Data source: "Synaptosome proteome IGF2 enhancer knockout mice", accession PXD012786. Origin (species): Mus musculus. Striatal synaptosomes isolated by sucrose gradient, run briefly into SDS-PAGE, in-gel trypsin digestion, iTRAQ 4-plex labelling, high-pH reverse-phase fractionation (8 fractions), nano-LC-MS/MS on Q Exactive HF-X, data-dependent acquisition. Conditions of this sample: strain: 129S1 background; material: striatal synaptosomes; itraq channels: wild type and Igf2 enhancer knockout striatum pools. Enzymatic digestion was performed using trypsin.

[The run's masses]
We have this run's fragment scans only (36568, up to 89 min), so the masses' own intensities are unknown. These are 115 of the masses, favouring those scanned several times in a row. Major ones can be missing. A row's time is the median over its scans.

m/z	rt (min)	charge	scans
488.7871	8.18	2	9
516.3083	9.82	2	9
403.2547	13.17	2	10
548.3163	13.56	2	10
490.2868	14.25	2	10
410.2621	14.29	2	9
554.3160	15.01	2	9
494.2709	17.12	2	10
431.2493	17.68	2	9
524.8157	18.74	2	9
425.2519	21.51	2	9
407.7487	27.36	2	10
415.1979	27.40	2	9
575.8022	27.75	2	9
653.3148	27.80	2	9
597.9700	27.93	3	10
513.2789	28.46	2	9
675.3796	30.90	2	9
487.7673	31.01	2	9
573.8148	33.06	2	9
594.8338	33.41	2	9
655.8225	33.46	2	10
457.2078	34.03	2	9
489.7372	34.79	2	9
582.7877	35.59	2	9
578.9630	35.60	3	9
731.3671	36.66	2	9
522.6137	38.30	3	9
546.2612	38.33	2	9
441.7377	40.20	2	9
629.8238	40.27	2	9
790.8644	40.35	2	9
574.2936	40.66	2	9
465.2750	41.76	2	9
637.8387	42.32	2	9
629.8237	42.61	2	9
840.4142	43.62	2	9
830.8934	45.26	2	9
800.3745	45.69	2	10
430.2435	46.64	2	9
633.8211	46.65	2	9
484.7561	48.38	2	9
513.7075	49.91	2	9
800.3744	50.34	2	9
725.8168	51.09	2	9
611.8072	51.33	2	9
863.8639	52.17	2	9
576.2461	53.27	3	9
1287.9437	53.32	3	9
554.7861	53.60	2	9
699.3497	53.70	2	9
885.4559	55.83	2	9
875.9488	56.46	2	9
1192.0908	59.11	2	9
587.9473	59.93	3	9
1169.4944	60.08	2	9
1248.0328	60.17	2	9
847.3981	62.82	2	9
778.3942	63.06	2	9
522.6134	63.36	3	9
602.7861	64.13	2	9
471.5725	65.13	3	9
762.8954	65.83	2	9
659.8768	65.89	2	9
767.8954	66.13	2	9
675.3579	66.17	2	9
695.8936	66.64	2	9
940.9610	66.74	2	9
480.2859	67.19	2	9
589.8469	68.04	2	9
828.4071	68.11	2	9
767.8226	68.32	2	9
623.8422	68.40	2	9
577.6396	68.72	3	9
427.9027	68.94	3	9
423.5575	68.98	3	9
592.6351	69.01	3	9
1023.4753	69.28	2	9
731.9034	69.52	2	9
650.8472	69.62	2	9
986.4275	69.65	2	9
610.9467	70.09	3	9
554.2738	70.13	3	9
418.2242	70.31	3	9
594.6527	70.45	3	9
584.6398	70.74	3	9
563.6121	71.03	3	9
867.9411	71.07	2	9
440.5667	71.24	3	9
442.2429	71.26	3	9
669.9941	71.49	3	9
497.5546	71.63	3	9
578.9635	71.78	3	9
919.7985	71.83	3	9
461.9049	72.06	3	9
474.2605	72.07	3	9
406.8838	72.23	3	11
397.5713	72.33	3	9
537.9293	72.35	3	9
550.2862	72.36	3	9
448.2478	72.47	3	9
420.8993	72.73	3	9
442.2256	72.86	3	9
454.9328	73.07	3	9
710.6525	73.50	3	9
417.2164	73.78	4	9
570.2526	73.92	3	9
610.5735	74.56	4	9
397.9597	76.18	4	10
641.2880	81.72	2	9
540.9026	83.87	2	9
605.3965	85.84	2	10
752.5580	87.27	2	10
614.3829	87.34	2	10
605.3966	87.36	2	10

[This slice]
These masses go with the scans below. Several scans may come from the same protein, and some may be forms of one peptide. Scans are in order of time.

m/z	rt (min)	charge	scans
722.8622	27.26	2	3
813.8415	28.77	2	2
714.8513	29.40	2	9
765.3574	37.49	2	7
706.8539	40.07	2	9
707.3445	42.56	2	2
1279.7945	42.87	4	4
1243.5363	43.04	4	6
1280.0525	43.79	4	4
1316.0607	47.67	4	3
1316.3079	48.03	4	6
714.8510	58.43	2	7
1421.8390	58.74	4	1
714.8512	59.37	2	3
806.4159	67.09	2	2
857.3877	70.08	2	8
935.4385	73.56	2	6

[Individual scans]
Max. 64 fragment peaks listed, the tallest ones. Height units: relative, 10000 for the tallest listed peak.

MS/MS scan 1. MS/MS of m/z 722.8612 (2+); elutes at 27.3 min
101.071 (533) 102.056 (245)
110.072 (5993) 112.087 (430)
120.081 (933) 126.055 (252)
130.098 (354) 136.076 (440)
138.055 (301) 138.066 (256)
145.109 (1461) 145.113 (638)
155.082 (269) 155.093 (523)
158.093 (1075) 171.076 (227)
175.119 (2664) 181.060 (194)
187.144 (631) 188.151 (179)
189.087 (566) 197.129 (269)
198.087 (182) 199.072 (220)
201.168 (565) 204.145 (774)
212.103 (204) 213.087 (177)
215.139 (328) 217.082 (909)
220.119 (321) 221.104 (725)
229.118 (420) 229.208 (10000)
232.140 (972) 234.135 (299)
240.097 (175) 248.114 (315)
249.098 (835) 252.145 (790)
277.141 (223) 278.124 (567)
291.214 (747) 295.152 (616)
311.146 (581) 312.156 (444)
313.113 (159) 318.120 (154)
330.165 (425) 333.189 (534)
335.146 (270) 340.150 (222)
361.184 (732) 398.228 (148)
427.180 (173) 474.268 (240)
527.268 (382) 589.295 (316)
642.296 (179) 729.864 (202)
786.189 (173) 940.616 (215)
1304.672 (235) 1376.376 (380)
Peptide call: (itraq4)-SELDTIDSQHR (99%)
Protein: Excitatory amino acid transporter 2 (Slc1a2, P43006)
Fragment ions:
110.072: immonium H
175.119: y1
145.109: whole tag
158.093: y1-17
232.140: b1
204.145: a1
361.184: b2
295.152: y2-17
333.189: a2
101.071: immonium Q
312.156: int(LDT-18)
112.087: immonium R-17
330.165: int(LDT)
527.268: y4
589.295: b4
102.056: immonium E
474.268: b3
642.296: y5

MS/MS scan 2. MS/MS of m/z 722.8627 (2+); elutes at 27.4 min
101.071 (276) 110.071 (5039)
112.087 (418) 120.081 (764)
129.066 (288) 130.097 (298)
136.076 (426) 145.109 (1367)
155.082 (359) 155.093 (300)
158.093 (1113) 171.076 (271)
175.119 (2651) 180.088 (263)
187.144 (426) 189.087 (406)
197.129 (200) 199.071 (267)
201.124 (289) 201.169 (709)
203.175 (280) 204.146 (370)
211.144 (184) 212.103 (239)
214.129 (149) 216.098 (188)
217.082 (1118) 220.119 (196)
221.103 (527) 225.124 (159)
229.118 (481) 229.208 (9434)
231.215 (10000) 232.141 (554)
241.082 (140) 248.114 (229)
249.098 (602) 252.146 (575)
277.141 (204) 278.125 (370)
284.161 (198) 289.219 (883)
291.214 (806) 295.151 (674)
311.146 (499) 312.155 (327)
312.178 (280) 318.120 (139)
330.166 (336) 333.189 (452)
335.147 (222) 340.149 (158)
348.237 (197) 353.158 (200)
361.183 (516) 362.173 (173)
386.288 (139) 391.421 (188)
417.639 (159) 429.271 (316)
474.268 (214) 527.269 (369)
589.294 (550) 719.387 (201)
The same precursor as scan 1 and at about the same time. Recurring here: scan 1's b1, b2, b3, b4, y1 and y4.
Peptide call: (itraq4)-SELDTIDSQHR (99%)
Protein: Excitatory amino acid transporter 2 (Slc1a2, P43006)
Fragment ions:
110.071: immonium H
175.119: y1
145.109: whole tag
158.093: y1-17
295.151: y2-17
232.141: b1
589.294: b4
361.183: b2
333.189: a2
112.087: immonium R-17
204.146: a1
527.269: y4
330.166: int(LDT)
312.155: int(LDT-18)
312.178: y2
101.071: immonium Q
335.147: int(SQH-18)
474.268: b3
353.158: int(SQH)

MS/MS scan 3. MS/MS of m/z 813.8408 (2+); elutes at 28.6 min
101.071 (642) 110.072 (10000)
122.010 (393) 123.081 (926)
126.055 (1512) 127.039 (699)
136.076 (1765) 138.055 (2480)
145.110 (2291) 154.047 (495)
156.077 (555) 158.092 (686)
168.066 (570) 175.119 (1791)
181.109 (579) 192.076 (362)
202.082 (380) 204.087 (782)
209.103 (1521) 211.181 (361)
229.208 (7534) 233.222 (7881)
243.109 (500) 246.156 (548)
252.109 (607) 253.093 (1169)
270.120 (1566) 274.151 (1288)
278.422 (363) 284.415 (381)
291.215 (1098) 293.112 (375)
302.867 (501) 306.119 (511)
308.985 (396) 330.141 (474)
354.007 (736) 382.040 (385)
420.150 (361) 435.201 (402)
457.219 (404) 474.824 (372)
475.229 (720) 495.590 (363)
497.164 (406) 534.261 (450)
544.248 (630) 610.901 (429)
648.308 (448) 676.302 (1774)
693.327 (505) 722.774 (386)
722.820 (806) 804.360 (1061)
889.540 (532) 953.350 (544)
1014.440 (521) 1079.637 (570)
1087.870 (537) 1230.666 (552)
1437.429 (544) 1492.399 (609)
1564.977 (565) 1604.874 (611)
Peptide call: (itraq4)-ESNSNQC(mmts)VYAAHN (99%)
Protein: Excitatory amino acid transporter 2 (Slc1a2, P43006)
Fragment ions:
110.072: immonium H
145.110: whole tag
676.302: b5
136.076: immonium Y
270.120: y2
274.151: b1
253.093: y2-17
804.360: b6
475.229: b3
101.071: immonium Q
544.248: b4-18
252.109: y2-18
246.156: a1
953.350: b7
330.141: int(SNQ)
648.308: a5
457.219: b3-18

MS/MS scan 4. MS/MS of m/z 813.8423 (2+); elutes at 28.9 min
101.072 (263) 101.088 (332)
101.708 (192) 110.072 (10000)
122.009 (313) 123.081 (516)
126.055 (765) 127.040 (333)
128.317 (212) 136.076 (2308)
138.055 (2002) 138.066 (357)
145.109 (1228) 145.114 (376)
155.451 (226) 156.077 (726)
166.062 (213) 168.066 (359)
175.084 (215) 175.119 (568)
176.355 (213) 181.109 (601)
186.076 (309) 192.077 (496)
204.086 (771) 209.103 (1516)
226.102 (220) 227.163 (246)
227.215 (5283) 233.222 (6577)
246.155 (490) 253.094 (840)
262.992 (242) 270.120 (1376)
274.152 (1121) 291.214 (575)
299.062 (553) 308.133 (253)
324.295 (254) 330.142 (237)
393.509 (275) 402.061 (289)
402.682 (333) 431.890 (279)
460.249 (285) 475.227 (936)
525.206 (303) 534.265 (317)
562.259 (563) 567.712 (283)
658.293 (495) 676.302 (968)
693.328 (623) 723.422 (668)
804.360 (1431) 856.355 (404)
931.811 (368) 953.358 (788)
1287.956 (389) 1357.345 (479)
The same precursor as scan 3 and at about the same time. Recurring here: that scan's b1, b3, b5, b6, b7 and y2.
Peptide call: (itraq4)-ESNSNQC(mmts)VYAAHN (99%)
Protein: Excitatory amino acid transporter 2 (Slc1a2, P43006)
Fragment ions:
110.072: immonium H
136.076: immonium Y
804.360: b6
270.120: y2
145.109: whole tag
274.152: b1
676.302: b5
475.227: b3
253.094: y2-17
953.358: b7
562.259: b4
658.293: b5-18
246.155: a1
534.265: a4
101.072: immonium Q
330.142: int(SNQ)

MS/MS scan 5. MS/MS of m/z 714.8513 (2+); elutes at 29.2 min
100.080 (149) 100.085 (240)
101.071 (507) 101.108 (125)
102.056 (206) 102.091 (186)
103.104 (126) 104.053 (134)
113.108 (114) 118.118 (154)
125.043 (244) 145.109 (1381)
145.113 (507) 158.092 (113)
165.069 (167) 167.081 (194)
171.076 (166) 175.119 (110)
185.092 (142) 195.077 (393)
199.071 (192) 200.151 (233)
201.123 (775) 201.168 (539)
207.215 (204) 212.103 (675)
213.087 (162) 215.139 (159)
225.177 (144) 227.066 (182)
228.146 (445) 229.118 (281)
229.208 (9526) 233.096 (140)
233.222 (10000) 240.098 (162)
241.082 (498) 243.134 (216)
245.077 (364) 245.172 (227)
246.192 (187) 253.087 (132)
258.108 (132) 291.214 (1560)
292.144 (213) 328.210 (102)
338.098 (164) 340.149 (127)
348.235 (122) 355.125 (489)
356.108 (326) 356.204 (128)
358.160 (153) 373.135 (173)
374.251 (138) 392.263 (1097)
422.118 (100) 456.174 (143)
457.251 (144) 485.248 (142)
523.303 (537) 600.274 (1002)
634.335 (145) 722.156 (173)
Peptide call: (itraq4)-M(ox)QEDIEMTK(itraq4) (90%)
Protein: Excitatory amino acid transporter 2 (Slc1a2, P43006)
Fragment ions:
291.214: y1
145.109: whole tag
392.263: y2
600.274: b4-64
523.303: y3
101.071: immonium Q
292.144: b1
102.056: immonium E
634.335: y4-18
485.248: b3-64
374.251: y2-18
104.053: immonium M
356.204: b2-64

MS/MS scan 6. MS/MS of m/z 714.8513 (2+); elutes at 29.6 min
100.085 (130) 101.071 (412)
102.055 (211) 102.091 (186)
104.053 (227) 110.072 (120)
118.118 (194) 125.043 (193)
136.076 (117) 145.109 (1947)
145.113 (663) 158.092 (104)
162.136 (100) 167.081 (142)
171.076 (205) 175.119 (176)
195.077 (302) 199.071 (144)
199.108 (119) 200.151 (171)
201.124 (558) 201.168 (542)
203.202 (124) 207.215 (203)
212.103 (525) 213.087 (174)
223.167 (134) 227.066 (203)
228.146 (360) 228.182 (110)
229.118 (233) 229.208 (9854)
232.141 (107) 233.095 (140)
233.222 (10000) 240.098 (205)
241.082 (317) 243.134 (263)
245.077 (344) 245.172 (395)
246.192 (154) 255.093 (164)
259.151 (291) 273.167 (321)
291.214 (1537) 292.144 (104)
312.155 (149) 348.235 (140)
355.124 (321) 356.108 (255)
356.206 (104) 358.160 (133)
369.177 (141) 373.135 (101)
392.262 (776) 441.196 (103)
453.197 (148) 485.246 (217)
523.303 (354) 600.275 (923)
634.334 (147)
Same precursor as scan 5 and at about the same time. The peaks in common include scan 5's b1, y1, y2 and y3.
Peptide call: (itraq4)-M(ox)QEDIEMTK(itraq4) (90%)
Protein: Excitatory amino acid transporter 2 (Slc1a2, P43006)
Fragment ions:
145.109: whole tag
291.214: y1
600.275: b4-64
392.262: y2
101.071: immonium Q
523.303: y3
104.053: immonium M
485.246: b3-64
102.055: immonium E
634.334: y4-18
292.144: b1
356.206: b2-64

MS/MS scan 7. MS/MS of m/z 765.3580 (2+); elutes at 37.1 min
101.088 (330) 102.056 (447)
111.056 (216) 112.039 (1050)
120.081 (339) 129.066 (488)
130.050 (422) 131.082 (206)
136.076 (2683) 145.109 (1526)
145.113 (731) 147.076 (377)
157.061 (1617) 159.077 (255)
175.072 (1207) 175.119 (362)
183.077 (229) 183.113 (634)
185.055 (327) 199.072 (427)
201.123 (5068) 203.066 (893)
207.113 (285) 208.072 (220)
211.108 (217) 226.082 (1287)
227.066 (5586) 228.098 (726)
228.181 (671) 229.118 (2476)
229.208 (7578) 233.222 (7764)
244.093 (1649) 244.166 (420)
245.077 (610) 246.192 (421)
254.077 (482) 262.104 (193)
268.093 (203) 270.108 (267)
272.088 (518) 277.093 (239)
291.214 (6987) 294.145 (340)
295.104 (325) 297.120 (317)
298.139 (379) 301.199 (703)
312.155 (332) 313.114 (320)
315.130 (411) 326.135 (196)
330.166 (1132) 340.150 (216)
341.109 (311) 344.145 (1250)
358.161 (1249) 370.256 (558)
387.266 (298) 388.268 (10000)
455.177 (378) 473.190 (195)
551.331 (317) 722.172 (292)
Peptide call: (ac)-SDLDSSSSSAYPK(itraq4) (99%)
Protein: ATP-dependent 6-phosphofructokinase, platelet type (Pfkp, Q9WUA3)
Fragment ions:
388.268: y2
291.214: y1
227.066: b2-18
136.076: immonium Y
244.093: int(SSS-18)
145.109: whole tag
344.145: int(DLD)
358.161: b3
330.166: a3
245.077: b2
370.256: y2-18
102.056: a1
130.050: b1
455.177: b4-18
551.331: y3
340.150: b3-18
473.190: b4
262.104: int(SSS)

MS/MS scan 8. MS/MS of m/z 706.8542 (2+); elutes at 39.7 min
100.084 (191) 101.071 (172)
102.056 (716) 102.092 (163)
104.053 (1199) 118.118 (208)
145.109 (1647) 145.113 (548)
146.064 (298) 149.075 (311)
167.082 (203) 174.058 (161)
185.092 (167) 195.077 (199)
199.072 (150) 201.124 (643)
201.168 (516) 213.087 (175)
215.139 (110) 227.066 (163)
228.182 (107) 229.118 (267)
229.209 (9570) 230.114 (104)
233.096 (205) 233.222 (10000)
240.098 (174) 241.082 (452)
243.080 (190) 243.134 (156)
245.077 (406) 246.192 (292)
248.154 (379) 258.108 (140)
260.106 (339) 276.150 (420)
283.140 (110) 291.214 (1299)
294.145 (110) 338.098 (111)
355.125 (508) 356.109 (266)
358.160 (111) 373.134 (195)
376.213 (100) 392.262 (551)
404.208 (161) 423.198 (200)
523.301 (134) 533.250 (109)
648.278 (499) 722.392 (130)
Against scan 5, this peptide measures about 15.99 Da lighter. Recurring here: that scan's y1, y2 and y3. Moved by the same mass: that scan's b1 to 276.150.
Peptide call: (itraq4)-MQEDIEMTK(itraq4) (90%)
Protein: Excitatory amino acid transporter 2 (Slc1a2, P43006)
Fragment ions:
145.109: whole tag
291.214: y1
104.053: immonium M
102.056: immonium E
392.262: y2
648.278: b4
276.150: b1
248.154: a1
101.071: immonium Q
404.208: b2
523.301: y3
533.250: b3
376.213: a2

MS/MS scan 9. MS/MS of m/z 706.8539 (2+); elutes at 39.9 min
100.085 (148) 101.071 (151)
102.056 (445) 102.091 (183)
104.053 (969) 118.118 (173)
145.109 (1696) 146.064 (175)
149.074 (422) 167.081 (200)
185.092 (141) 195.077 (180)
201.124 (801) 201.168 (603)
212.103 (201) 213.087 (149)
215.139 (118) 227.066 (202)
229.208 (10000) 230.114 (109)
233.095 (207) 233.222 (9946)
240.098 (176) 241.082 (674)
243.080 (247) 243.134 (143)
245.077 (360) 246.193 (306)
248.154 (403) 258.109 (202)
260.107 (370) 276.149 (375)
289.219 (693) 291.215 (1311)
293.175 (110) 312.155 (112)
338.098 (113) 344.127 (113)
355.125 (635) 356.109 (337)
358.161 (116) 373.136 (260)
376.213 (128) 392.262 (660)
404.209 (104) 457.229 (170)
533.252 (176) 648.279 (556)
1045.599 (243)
Same precursor as scan 8 and at about the same time. Shared peaks include scan 8's b1, b2, b3, b4, y1 and y2.
Peptide call: (itraq4)-MQEDIEMTK(itraq4) (90%)
Protein: Excitatory amino acid transporter 2 (Slc1a2, P43006)
Fragment ions:
145.109: whole tag
291.215: y1
104.053: immonium M
392.262: y2
648.279: b4
102.056: immonium E
248.154: a1
276.149: b1
533.252: b3
101.071: immonium Q
376.213: a2
404.209: b2

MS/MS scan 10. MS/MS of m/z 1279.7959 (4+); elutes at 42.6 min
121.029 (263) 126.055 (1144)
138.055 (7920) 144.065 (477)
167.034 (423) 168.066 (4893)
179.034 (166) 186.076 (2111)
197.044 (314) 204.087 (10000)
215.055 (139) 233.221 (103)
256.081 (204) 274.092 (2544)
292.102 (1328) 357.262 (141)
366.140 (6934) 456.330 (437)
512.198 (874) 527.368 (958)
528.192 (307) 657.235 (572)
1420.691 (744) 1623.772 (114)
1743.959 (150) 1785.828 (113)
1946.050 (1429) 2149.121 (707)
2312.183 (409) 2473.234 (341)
Peptide call: (itraq4)-VLVAPPSEEAN(HexNAc6Hex7Fuc1NeuAc3)TTK(itraq4) (90%)
Protein: Excitatory amino acid transporter 2 (Slc1a2, P43006)
Fragment ions:
204.087: HexNAc oxonium
138.055: HexNAc fragment oxonium
366.140: HexHexNAc oxonium
168.066: HexNAc-2H2O oxonium
274.092: NeuAc-H2O oxonium
186.076: HexNAc-H2O oxonium
292.102: NeuAc oxonium
527.368: b4
512.198: HexHexNAcFuc oxonium
657.235: HexHexNAcNeuAc oxonium
144.065: HexNAc fragment oxonium
456.330: b3
2312.183: Y3
528.192: Hex2HexNAc oxonium
1743.959: Y0
357.262: b2

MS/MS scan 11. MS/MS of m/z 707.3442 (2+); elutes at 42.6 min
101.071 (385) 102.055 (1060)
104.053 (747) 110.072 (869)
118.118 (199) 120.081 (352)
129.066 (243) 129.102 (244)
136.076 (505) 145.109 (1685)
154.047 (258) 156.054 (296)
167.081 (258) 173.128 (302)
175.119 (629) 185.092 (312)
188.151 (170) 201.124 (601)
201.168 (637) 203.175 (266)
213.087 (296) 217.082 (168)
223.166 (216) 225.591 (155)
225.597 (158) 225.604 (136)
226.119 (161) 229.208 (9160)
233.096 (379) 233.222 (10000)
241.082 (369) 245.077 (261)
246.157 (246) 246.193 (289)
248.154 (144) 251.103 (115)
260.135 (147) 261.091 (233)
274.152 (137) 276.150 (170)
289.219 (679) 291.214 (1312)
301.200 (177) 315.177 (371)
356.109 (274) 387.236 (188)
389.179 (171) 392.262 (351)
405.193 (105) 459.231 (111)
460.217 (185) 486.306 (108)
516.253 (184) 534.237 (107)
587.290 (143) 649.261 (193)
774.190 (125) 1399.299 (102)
Relative to scan 8, the neutral mass is about 0.98 Da heavier. Shared peaks include scan 8's b1, y1 and y2. Moved by the same mass: that scan's b2 to 405.193, b3 to 534.237, b4 to 649.261.
Peptide call: (itraq4)-MQ(deam)EDIEMTK(itraq4) (70%)
Protein: Excitatory amino acid transporter 2 (Slc1a2, P43006), if the peptide is right
Fragment ions:
145.109: whole tag
291.214: y1
102.055: immonium E
104.053: immonium M
392.262: y2
649.261: b4
276.150: b1
248.154: a1
534.237: b3
405.193: b2

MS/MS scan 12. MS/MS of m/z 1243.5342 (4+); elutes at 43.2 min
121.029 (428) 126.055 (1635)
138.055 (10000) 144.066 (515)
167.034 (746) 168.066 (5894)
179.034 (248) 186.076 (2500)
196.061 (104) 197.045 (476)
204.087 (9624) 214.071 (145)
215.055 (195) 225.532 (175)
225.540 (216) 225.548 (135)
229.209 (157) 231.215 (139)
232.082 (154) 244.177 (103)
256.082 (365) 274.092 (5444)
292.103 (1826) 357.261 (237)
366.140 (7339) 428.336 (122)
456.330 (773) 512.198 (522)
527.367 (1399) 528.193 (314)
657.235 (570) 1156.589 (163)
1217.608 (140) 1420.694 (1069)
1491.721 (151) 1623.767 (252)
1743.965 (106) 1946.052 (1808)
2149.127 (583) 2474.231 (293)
Peptide call: (itraq4)-VLVAPPSEEANTTK(itraq4) with an N-glycan of about 3227 Da, composition not settled (90%)
Protein: Excitatory amino acid transporter 2 (Slc1a2, P43006)
Fragment ions:
138.055: HexNAc fragment oxonium
204.087: HexNAc oxonium
366.140: HexHexNAc oxonium
168.066: HexNAc-2H2O oxonium
274.092: NeuAc-H2O oxonium
186.076: HexNAc-H2O oxonium
292.103: NeuAc oxonium
527.367: b4
456.330: b3
657.235: HexHexNAcNeuAc oxonium
512.198: HexHexNAcFuc oxonium
144.066: HexNAc fragment oxonium
528.193: Hex2HexNAc oxonium
2474.231: Y4
357.261: b2
1156.589: Y3^2+
1217.608: y10
428.336: a3
1743.965: Y0
244.177: b1

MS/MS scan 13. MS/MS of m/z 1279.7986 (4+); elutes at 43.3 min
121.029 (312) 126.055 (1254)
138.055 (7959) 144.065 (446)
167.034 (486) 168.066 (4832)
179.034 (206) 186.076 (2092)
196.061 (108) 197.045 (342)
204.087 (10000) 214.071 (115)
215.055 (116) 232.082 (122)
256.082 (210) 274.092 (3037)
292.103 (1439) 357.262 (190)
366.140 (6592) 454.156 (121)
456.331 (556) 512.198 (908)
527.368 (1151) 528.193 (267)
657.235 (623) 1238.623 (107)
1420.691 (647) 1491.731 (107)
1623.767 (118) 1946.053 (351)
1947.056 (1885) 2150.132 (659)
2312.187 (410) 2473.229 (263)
Peptide call: (itraq4)-VLVAPPSEEAN(HexNAc6Hex7Fuc1NeuAc3)TTK(itraq4) (90%)
Protein: Excitatory amino acid transporter 2 (Slc1a2, P43006)
Fragment ions:
204.087: HexNAc oxonium
138.055: HexNAc fragment oxonium
366.140: HexHexNAc oxonium
168.066: HexNAc-2H2O oxonium
274.092: NeuAc-H2O oxonium
186.076: HexNAc-H2O oxonium
1947.056: Y1
292.103: NeuAc oxonium
527.368: b4
512.198: HexHexNAcFuc oxonium
2150.132: Y2
657.235: HexHexNAcNeuAc oxonium
456.331: b3
144.065: HexNAc fragment oxonium
2312.187: Y3
528.193: Hex2HexNAc oxonium
357.262: b2

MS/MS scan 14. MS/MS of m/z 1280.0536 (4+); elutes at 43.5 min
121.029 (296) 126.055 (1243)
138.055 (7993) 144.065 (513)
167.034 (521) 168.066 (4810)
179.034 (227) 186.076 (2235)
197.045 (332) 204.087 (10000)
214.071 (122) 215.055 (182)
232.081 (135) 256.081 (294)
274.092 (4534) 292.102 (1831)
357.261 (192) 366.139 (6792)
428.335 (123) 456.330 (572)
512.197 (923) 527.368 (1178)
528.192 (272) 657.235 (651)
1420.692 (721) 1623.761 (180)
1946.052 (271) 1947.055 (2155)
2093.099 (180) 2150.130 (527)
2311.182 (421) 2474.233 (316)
Peptide call: (itraq4)-VLVAPPSEEAN(HexNAc6Hex7Fuc1NeuAc3)TTK(itraq4) with an M+1 precursor (90%)
Protein: Excitatory amino acid transporter 2 (Slc1a2, P43006)
Fragment ions:
204.087: HexNAc oxonium
138.055: HexNAc fragment oxonium
366.139: HexHexNAc oxonium
168.066: HexNAc-2H2O oxonium
274.092: NeuAc-H2O oxonium
186.076: HexNAc-H2O oxonium
1947.055: Y1
292.102: NeuAc oxonium
527.368: b4
512.197: HexHexNAcFuc oxonium
657.235: HexHexNAcNeuAc oxonium
456.330: b3
2150.130: Y2
144.065: HexNAc fragment oxonium
2474.233: Y4
528.192: Hex2HexNAc oxonium
357.261: b2
2093.099: Y1+Fuc
428.335: a3

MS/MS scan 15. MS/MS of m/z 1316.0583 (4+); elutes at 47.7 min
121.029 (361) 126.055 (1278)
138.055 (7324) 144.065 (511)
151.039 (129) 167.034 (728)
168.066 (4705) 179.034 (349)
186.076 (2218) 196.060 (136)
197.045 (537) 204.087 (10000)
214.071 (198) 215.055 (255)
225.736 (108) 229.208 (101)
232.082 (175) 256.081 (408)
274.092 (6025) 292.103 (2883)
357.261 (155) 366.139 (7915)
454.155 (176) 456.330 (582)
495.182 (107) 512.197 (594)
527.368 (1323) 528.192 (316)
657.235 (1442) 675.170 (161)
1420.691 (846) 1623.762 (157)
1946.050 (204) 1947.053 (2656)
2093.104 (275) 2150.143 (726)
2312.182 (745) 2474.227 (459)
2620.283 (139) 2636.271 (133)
Peptide call: (itraq4)-VLVAPPSEEANTTK(itraq4) plus an N-glycan near 3517 Da; its composition is open (90%)
Protein: Excitatory amino acid transporter 2 (Slc1a2, P43006)
Fragment ions:
204.087: HexNAc oxonium
366.139: HexHexNAc oxonium
138.055: HexNAc fragment oxonium
274.092: NeuAc-H2O oxonium
168.066: HexNAc-2H2O oxonium
292.103: NeuAc oxonium
1947.053: Y1
186.076: HexNAc-H2O oxonium
657.235: HexHexNAcNeuAc oxonium
527.368: b4
2312.182: Y3
2150.143: Y2
456.330: b3
144.065: HexNAc fragment oxonium
2474.227: Y4
528.192: Hex2HexNAc oxonium
357.261: b2
2636.271: Y5

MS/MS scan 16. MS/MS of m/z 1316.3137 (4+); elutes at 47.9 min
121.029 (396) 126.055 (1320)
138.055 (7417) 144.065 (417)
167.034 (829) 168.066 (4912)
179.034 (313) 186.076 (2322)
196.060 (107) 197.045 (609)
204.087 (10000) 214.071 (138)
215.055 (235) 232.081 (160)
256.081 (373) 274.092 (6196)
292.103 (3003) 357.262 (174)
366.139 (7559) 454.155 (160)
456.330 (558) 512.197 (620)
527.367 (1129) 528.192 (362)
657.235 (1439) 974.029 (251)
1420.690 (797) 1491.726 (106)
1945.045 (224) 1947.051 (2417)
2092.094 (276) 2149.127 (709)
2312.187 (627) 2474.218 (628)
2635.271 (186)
Peptide call: (itraq4)-VLVAPPSEEANTTK(itraq4) plus an N-glycan near 3518 Da; its composition is open (90%)
Protein: Excitatory amino acid transporter 2 (Slc1a2, P43006)
Fragment ions:
204.087: HexNAc oxonium
366.139: HexHexNAc oxonium
138.055: HexNAc fragment oxonium
274.092: NeuAc-H2O oxonium
168.066: HexNAc-2H2O oxonium
292.103: NeuAc oxonium
1947.051: Y1
186.076: HexNAc-H2O oxonium
657.235: HexHexNAcNeuAc oxonium
527.367: b4
2474.218: Y4
2312.187: Y3
512.197: HexHexNAcFuc oxonium
456.330: b3
144.065: HexNAc fragment oxonium
528.192: Hex2HexNAc oxonium
974.029: Y1^2+
357.262: b2

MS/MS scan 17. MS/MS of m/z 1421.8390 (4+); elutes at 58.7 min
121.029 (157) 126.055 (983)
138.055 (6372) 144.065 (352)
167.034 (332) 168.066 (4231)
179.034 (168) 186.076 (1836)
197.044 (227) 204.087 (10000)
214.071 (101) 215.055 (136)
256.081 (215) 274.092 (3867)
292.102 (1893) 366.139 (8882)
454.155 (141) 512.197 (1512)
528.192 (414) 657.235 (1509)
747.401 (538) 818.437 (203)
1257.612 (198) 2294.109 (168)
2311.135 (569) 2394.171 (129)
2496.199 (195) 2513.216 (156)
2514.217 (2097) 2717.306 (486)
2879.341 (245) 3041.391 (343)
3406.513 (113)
Peptide call: no peptide assigned

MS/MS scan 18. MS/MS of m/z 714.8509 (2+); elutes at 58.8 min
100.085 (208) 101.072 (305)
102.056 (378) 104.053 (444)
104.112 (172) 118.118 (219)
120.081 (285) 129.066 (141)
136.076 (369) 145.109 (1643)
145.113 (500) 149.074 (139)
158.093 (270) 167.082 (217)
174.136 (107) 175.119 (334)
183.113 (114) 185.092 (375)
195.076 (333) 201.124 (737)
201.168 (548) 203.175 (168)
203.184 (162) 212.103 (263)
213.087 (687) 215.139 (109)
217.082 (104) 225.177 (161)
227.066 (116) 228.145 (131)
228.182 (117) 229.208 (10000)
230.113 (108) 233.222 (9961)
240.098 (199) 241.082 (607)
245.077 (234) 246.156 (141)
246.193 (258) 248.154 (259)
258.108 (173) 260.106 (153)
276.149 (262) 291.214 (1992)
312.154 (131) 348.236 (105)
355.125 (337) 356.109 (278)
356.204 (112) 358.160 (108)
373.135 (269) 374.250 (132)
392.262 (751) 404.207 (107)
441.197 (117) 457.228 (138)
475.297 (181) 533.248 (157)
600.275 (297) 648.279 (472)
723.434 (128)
Relative to scan 8, this peptide measures about 15.99 Da heavier. Recurring here: scan 8's b1, b2, b3, b4, y1 and y2.
Peptide call: (itraq4)-MQEDIEM(ox)TK(itraq4) (90%)
Protein: Excitatory amino acid transporter 2 (Slc1a2, P43006)
Fragment ions:
291.214: y1
145.109: whole tag
392.262: y2
648.279: b4
104.053: immonium M
102.056: immonium E
101.072: immonium Q
276.149: b1
248.154: a1
475.297: y3-64
533.248: b3
374.250: y2-18
404.207: b2

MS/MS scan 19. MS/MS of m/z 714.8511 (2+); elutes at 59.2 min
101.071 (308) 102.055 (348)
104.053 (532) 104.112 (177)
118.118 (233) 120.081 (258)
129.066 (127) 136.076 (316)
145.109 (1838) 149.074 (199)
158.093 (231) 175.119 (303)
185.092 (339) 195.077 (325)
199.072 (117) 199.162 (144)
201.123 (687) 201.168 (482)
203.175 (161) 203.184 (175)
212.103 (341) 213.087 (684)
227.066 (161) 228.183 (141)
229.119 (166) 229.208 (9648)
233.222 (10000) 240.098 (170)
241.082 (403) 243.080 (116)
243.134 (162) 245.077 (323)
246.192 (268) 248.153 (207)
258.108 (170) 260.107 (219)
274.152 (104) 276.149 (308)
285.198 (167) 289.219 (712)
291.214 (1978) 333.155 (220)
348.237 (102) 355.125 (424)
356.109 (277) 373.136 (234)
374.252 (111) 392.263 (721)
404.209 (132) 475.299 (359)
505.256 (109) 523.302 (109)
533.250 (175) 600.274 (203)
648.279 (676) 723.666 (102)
The same precursor as scan 18 and at about the same time. The peaks in common include that scan's b1, b2, b3, b4, y1 and y2.
Peptide call: (itraq4)-MQEDIEM(ox)TK(itraq4) (90%)
Protein: Excitatory amino acid transporter 2 (Slc1a2, P43006)
Fragment ions:
291.214: y1
145.109: whole tag
392.263: y2
648.279: b4
104.053: immonium M
475.299: y3-64
102.055: immonium E
101.071: immonium Q
276.149: b1
248.153: a1
533.250: b3
404.209: b2
374.252: y2-18
505.256: a3

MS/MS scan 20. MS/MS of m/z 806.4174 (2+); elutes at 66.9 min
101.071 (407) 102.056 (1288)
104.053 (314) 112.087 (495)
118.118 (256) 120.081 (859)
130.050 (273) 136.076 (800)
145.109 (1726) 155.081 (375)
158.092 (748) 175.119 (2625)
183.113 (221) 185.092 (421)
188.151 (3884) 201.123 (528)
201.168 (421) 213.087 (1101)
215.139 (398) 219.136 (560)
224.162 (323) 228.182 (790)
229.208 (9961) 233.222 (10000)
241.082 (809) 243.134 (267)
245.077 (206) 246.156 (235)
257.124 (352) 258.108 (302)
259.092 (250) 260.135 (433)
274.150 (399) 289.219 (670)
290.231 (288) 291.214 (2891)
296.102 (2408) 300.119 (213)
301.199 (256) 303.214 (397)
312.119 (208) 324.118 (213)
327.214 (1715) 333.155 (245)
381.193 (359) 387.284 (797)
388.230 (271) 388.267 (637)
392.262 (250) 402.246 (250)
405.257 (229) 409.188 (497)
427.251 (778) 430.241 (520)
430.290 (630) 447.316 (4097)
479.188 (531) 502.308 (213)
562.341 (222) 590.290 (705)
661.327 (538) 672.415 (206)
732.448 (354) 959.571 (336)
Peptide call: (itraq4)-C(triox)LEDNLGIDK(itraq4)R (90%)
Protein: Excitatory amino acid transporter 2 (Slc1a2, P43006)
Fragment ions:
447.316: y2
175.119: y1
296.102: b1
145.109: whole tag
102.056: immonium E
158.092: y1-17
430.290: y2-17
409.188: b2
112.087: immonium R-17
381.193: a2
732.448: y5
959.571: y7
562.341: y3

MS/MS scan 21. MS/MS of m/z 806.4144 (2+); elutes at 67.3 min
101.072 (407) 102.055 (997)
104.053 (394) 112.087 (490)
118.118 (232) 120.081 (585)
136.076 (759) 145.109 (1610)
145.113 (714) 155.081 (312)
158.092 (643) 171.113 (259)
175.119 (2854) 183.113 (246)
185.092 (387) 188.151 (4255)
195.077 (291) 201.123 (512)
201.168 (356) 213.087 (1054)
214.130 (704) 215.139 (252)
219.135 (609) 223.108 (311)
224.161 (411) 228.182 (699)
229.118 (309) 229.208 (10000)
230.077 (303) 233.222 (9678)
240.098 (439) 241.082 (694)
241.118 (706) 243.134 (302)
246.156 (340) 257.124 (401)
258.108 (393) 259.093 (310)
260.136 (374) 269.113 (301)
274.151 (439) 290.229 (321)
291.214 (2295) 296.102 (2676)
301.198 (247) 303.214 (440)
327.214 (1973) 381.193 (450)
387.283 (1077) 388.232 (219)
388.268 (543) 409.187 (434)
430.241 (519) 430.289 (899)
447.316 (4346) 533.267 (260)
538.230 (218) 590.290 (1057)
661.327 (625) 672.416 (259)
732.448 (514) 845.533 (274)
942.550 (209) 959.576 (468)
Same precursor as scan 20 and at about the same time. Shared peaks include that scan's b1, b2, y1, y2, y5 and y7.
Peptide call: (itraq4)-C(triox)LEDNLGIDK(itraq4)R (90%)
Protein: Excitatory amino acid transporter 2 (Slc1a2, P43006)
Fragment ions:
447.316: y2
175.119: y1
296.102: b1
145.109: whole tag
102.055: immonium E
430.289: y2-17
158.092: y1-17
732.448: y5
112.087: immonium R-17
959.576: y7
381.193: a2
409.187: b2
845.533: y6
538.230: b3
942.550: y7-17

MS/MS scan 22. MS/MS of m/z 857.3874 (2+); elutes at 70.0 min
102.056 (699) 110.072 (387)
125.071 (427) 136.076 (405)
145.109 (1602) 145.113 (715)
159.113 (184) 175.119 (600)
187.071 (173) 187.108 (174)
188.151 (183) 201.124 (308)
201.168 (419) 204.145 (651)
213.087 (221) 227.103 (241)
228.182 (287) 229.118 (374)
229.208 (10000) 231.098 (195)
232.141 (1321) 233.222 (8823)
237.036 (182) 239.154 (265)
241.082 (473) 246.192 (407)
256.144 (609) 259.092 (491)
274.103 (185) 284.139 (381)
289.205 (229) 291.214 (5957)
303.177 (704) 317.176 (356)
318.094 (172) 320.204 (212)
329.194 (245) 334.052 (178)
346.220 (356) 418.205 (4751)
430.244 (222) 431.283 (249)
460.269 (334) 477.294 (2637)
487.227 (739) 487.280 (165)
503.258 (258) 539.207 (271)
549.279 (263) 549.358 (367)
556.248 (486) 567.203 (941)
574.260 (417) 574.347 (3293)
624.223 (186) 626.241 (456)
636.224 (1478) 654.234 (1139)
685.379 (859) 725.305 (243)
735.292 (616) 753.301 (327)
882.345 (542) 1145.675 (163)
Peptide call: (itraq4)-SADC(mmts)SVEEEPWK(itraq4) (99%)
Protein: Excitatory amino acid transporter 2 (Slc1a2, P43006)
Fragment ions:
291.214: y1
418.205: b3
574.347: y3
477.294: y2
145.109: whole tag
636.224: b5-18
232.141: b1
654.234: b5
567.203: b4
685.379: y4-18
303.177: b2
102.056: immonium E
204.145: a1
735.292: b6-18
256.144: int(PW-28)
882.345: b7
259.092: int(EE)
241.082: int(EE-18)
626.241: a5
284.139: int(PW)
229.118: int(VE)
460.269: y2-17
753.301: b6
201.124: int(VE-28)
539.207: a4
725.305: a6
227.103: int(EP)
231.098: int(EE-28)
159.113: int(SV-28)
237.036: int(C(mmts)S)
187.108: int(SV)
187.071: int(AD)

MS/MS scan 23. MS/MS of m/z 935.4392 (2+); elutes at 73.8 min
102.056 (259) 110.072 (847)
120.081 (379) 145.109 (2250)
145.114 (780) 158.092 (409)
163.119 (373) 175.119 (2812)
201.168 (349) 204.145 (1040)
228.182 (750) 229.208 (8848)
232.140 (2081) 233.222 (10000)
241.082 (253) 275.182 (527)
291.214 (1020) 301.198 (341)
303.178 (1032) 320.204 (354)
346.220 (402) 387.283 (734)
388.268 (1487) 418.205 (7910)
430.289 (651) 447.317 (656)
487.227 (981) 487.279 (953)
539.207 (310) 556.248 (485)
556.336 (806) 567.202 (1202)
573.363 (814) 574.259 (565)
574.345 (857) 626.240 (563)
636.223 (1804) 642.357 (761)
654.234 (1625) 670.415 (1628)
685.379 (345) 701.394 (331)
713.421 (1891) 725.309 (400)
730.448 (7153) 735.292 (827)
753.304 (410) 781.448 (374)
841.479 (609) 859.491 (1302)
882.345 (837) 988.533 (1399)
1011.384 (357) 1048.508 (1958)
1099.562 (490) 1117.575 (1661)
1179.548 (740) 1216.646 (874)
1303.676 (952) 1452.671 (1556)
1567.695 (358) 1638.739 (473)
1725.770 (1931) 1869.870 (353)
Against scan 22, this peptide measures about 156.10 Da heavier. Recurring here: scan 22's b1, b2, b3, b4, b5, b6 and b7. Moved by the same mass: scan 22's y1 to 447.317 (y2 here), y3 to 730.448 (y4 here).
Peptide call: (itraq4)-SADC(mmts)SVEEEPWK(itraq4)R (99%)
Protein: Excitatory amino acid transporter 2 (Slc1a2, P43006)
Fragment ions:
418.205: b3
730.448: y4
175.119: y1
145.109: whole tag
232.140: b1
713.421: y4-17
636.223: b5-18
1117.575: y7
654.234: b5
1452.671: y10
988.533: y6
859.491: y5
567.202: b4
204.145: a1
303.178: b2
1303.676: y9
1216.646: y8
882.345: b7
735.292: b6-18
556.336: int(PWK(itraq4))
447.317: y2
430.289: y2-17
841.479: y5-18
626.240: a5
275.182: a2
1099.562: y7-18
1638.739: y12
753.304: b6
158.092: y1-17
725.309: a6
1567.695: y11
1011.384: b8
1869.870: precursor
685.379: int(EPWK(itraq4))
539.207: a4
102.056: immonium E

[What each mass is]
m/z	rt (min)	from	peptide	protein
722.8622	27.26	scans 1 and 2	(itraq4)-SELDTIDSQHR	Slc1a2
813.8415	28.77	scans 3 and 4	(itraq4)-ESNSNQC(mmts)VYAAHN	Slc1a2
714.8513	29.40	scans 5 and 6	(itraq4)-M(ox)QEDIEMTK(itraq4)	Slc1a2
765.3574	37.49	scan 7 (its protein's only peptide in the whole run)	(ac)-SDLDSSSSSAYPK(itraq4)	Pfkp (rests on one peptide)
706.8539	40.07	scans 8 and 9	(itraq4)-MQEDIEMTK(itraq4)	Slc1a2
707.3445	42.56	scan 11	(itraq4)-MQ(deam)EDIEMTK(itraq4) (uncertain)	Slc1a2, if the peptide is right
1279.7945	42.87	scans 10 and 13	(itraq4)-VLVAPPSEEAN(HexNAc6Hex7Fuc1NeuAc3)TTK(itraq4)	Slc1a2
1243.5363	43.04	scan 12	(itraq4)-VLVAPPSEEANTTK(itraq4) with an N-glycan of about 3227 Da, composition not settled	Slc1a2
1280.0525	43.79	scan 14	(itraq4)-VLVAPPSEEAN(HexNAc6Hex7Fuc1NeuAc3)TTK(itraq4) with an M+1 precursor	Slc1a2
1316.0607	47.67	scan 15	(itraq4)-VLVAPPSEEANTTK(itraq4), glycosylated (about 3517 Da of glycan, composition uncertain)	Slc1a2
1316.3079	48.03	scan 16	(itraq4)-VLVAPPSEEANTTK(itraq4) plus an N-glycan near 3518 Da; its composition is open	Slc1a2
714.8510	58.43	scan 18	(itraq4)-MQEDIEM(ox)TK(itraq4)	Slc1a2
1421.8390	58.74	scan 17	no label	-
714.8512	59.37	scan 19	(itraq4)-MQEDIEM(ox)TK(itraq4)	Slc1a2
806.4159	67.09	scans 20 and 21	(itraq4)-C(triox)LEDNLGIDK(itraq4)R	Slc1a2
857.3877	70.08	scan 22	(itraq4)-SADC(mmts)SVEEEPWK(itraq4)	Slc1a2
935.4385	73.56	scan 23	(itraq4)-SADC(mmts)SVEEEPWK(itraq4)R	Slc1a2

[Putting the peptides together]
- Scans 1, 2, 3, 4, 5, 6, 8, 9, 10, 12, 13, 14, 15, 16, 18, 19, 20, 21, 22 and 23: 7 peptides of Excitatory amino acid transporter 2 (Slc1a2, P43006). These scans cover residues 195-208, 373-383, 498-517, 529-541 and 558-570 of its 572 residues. Scan 11 may belong here too.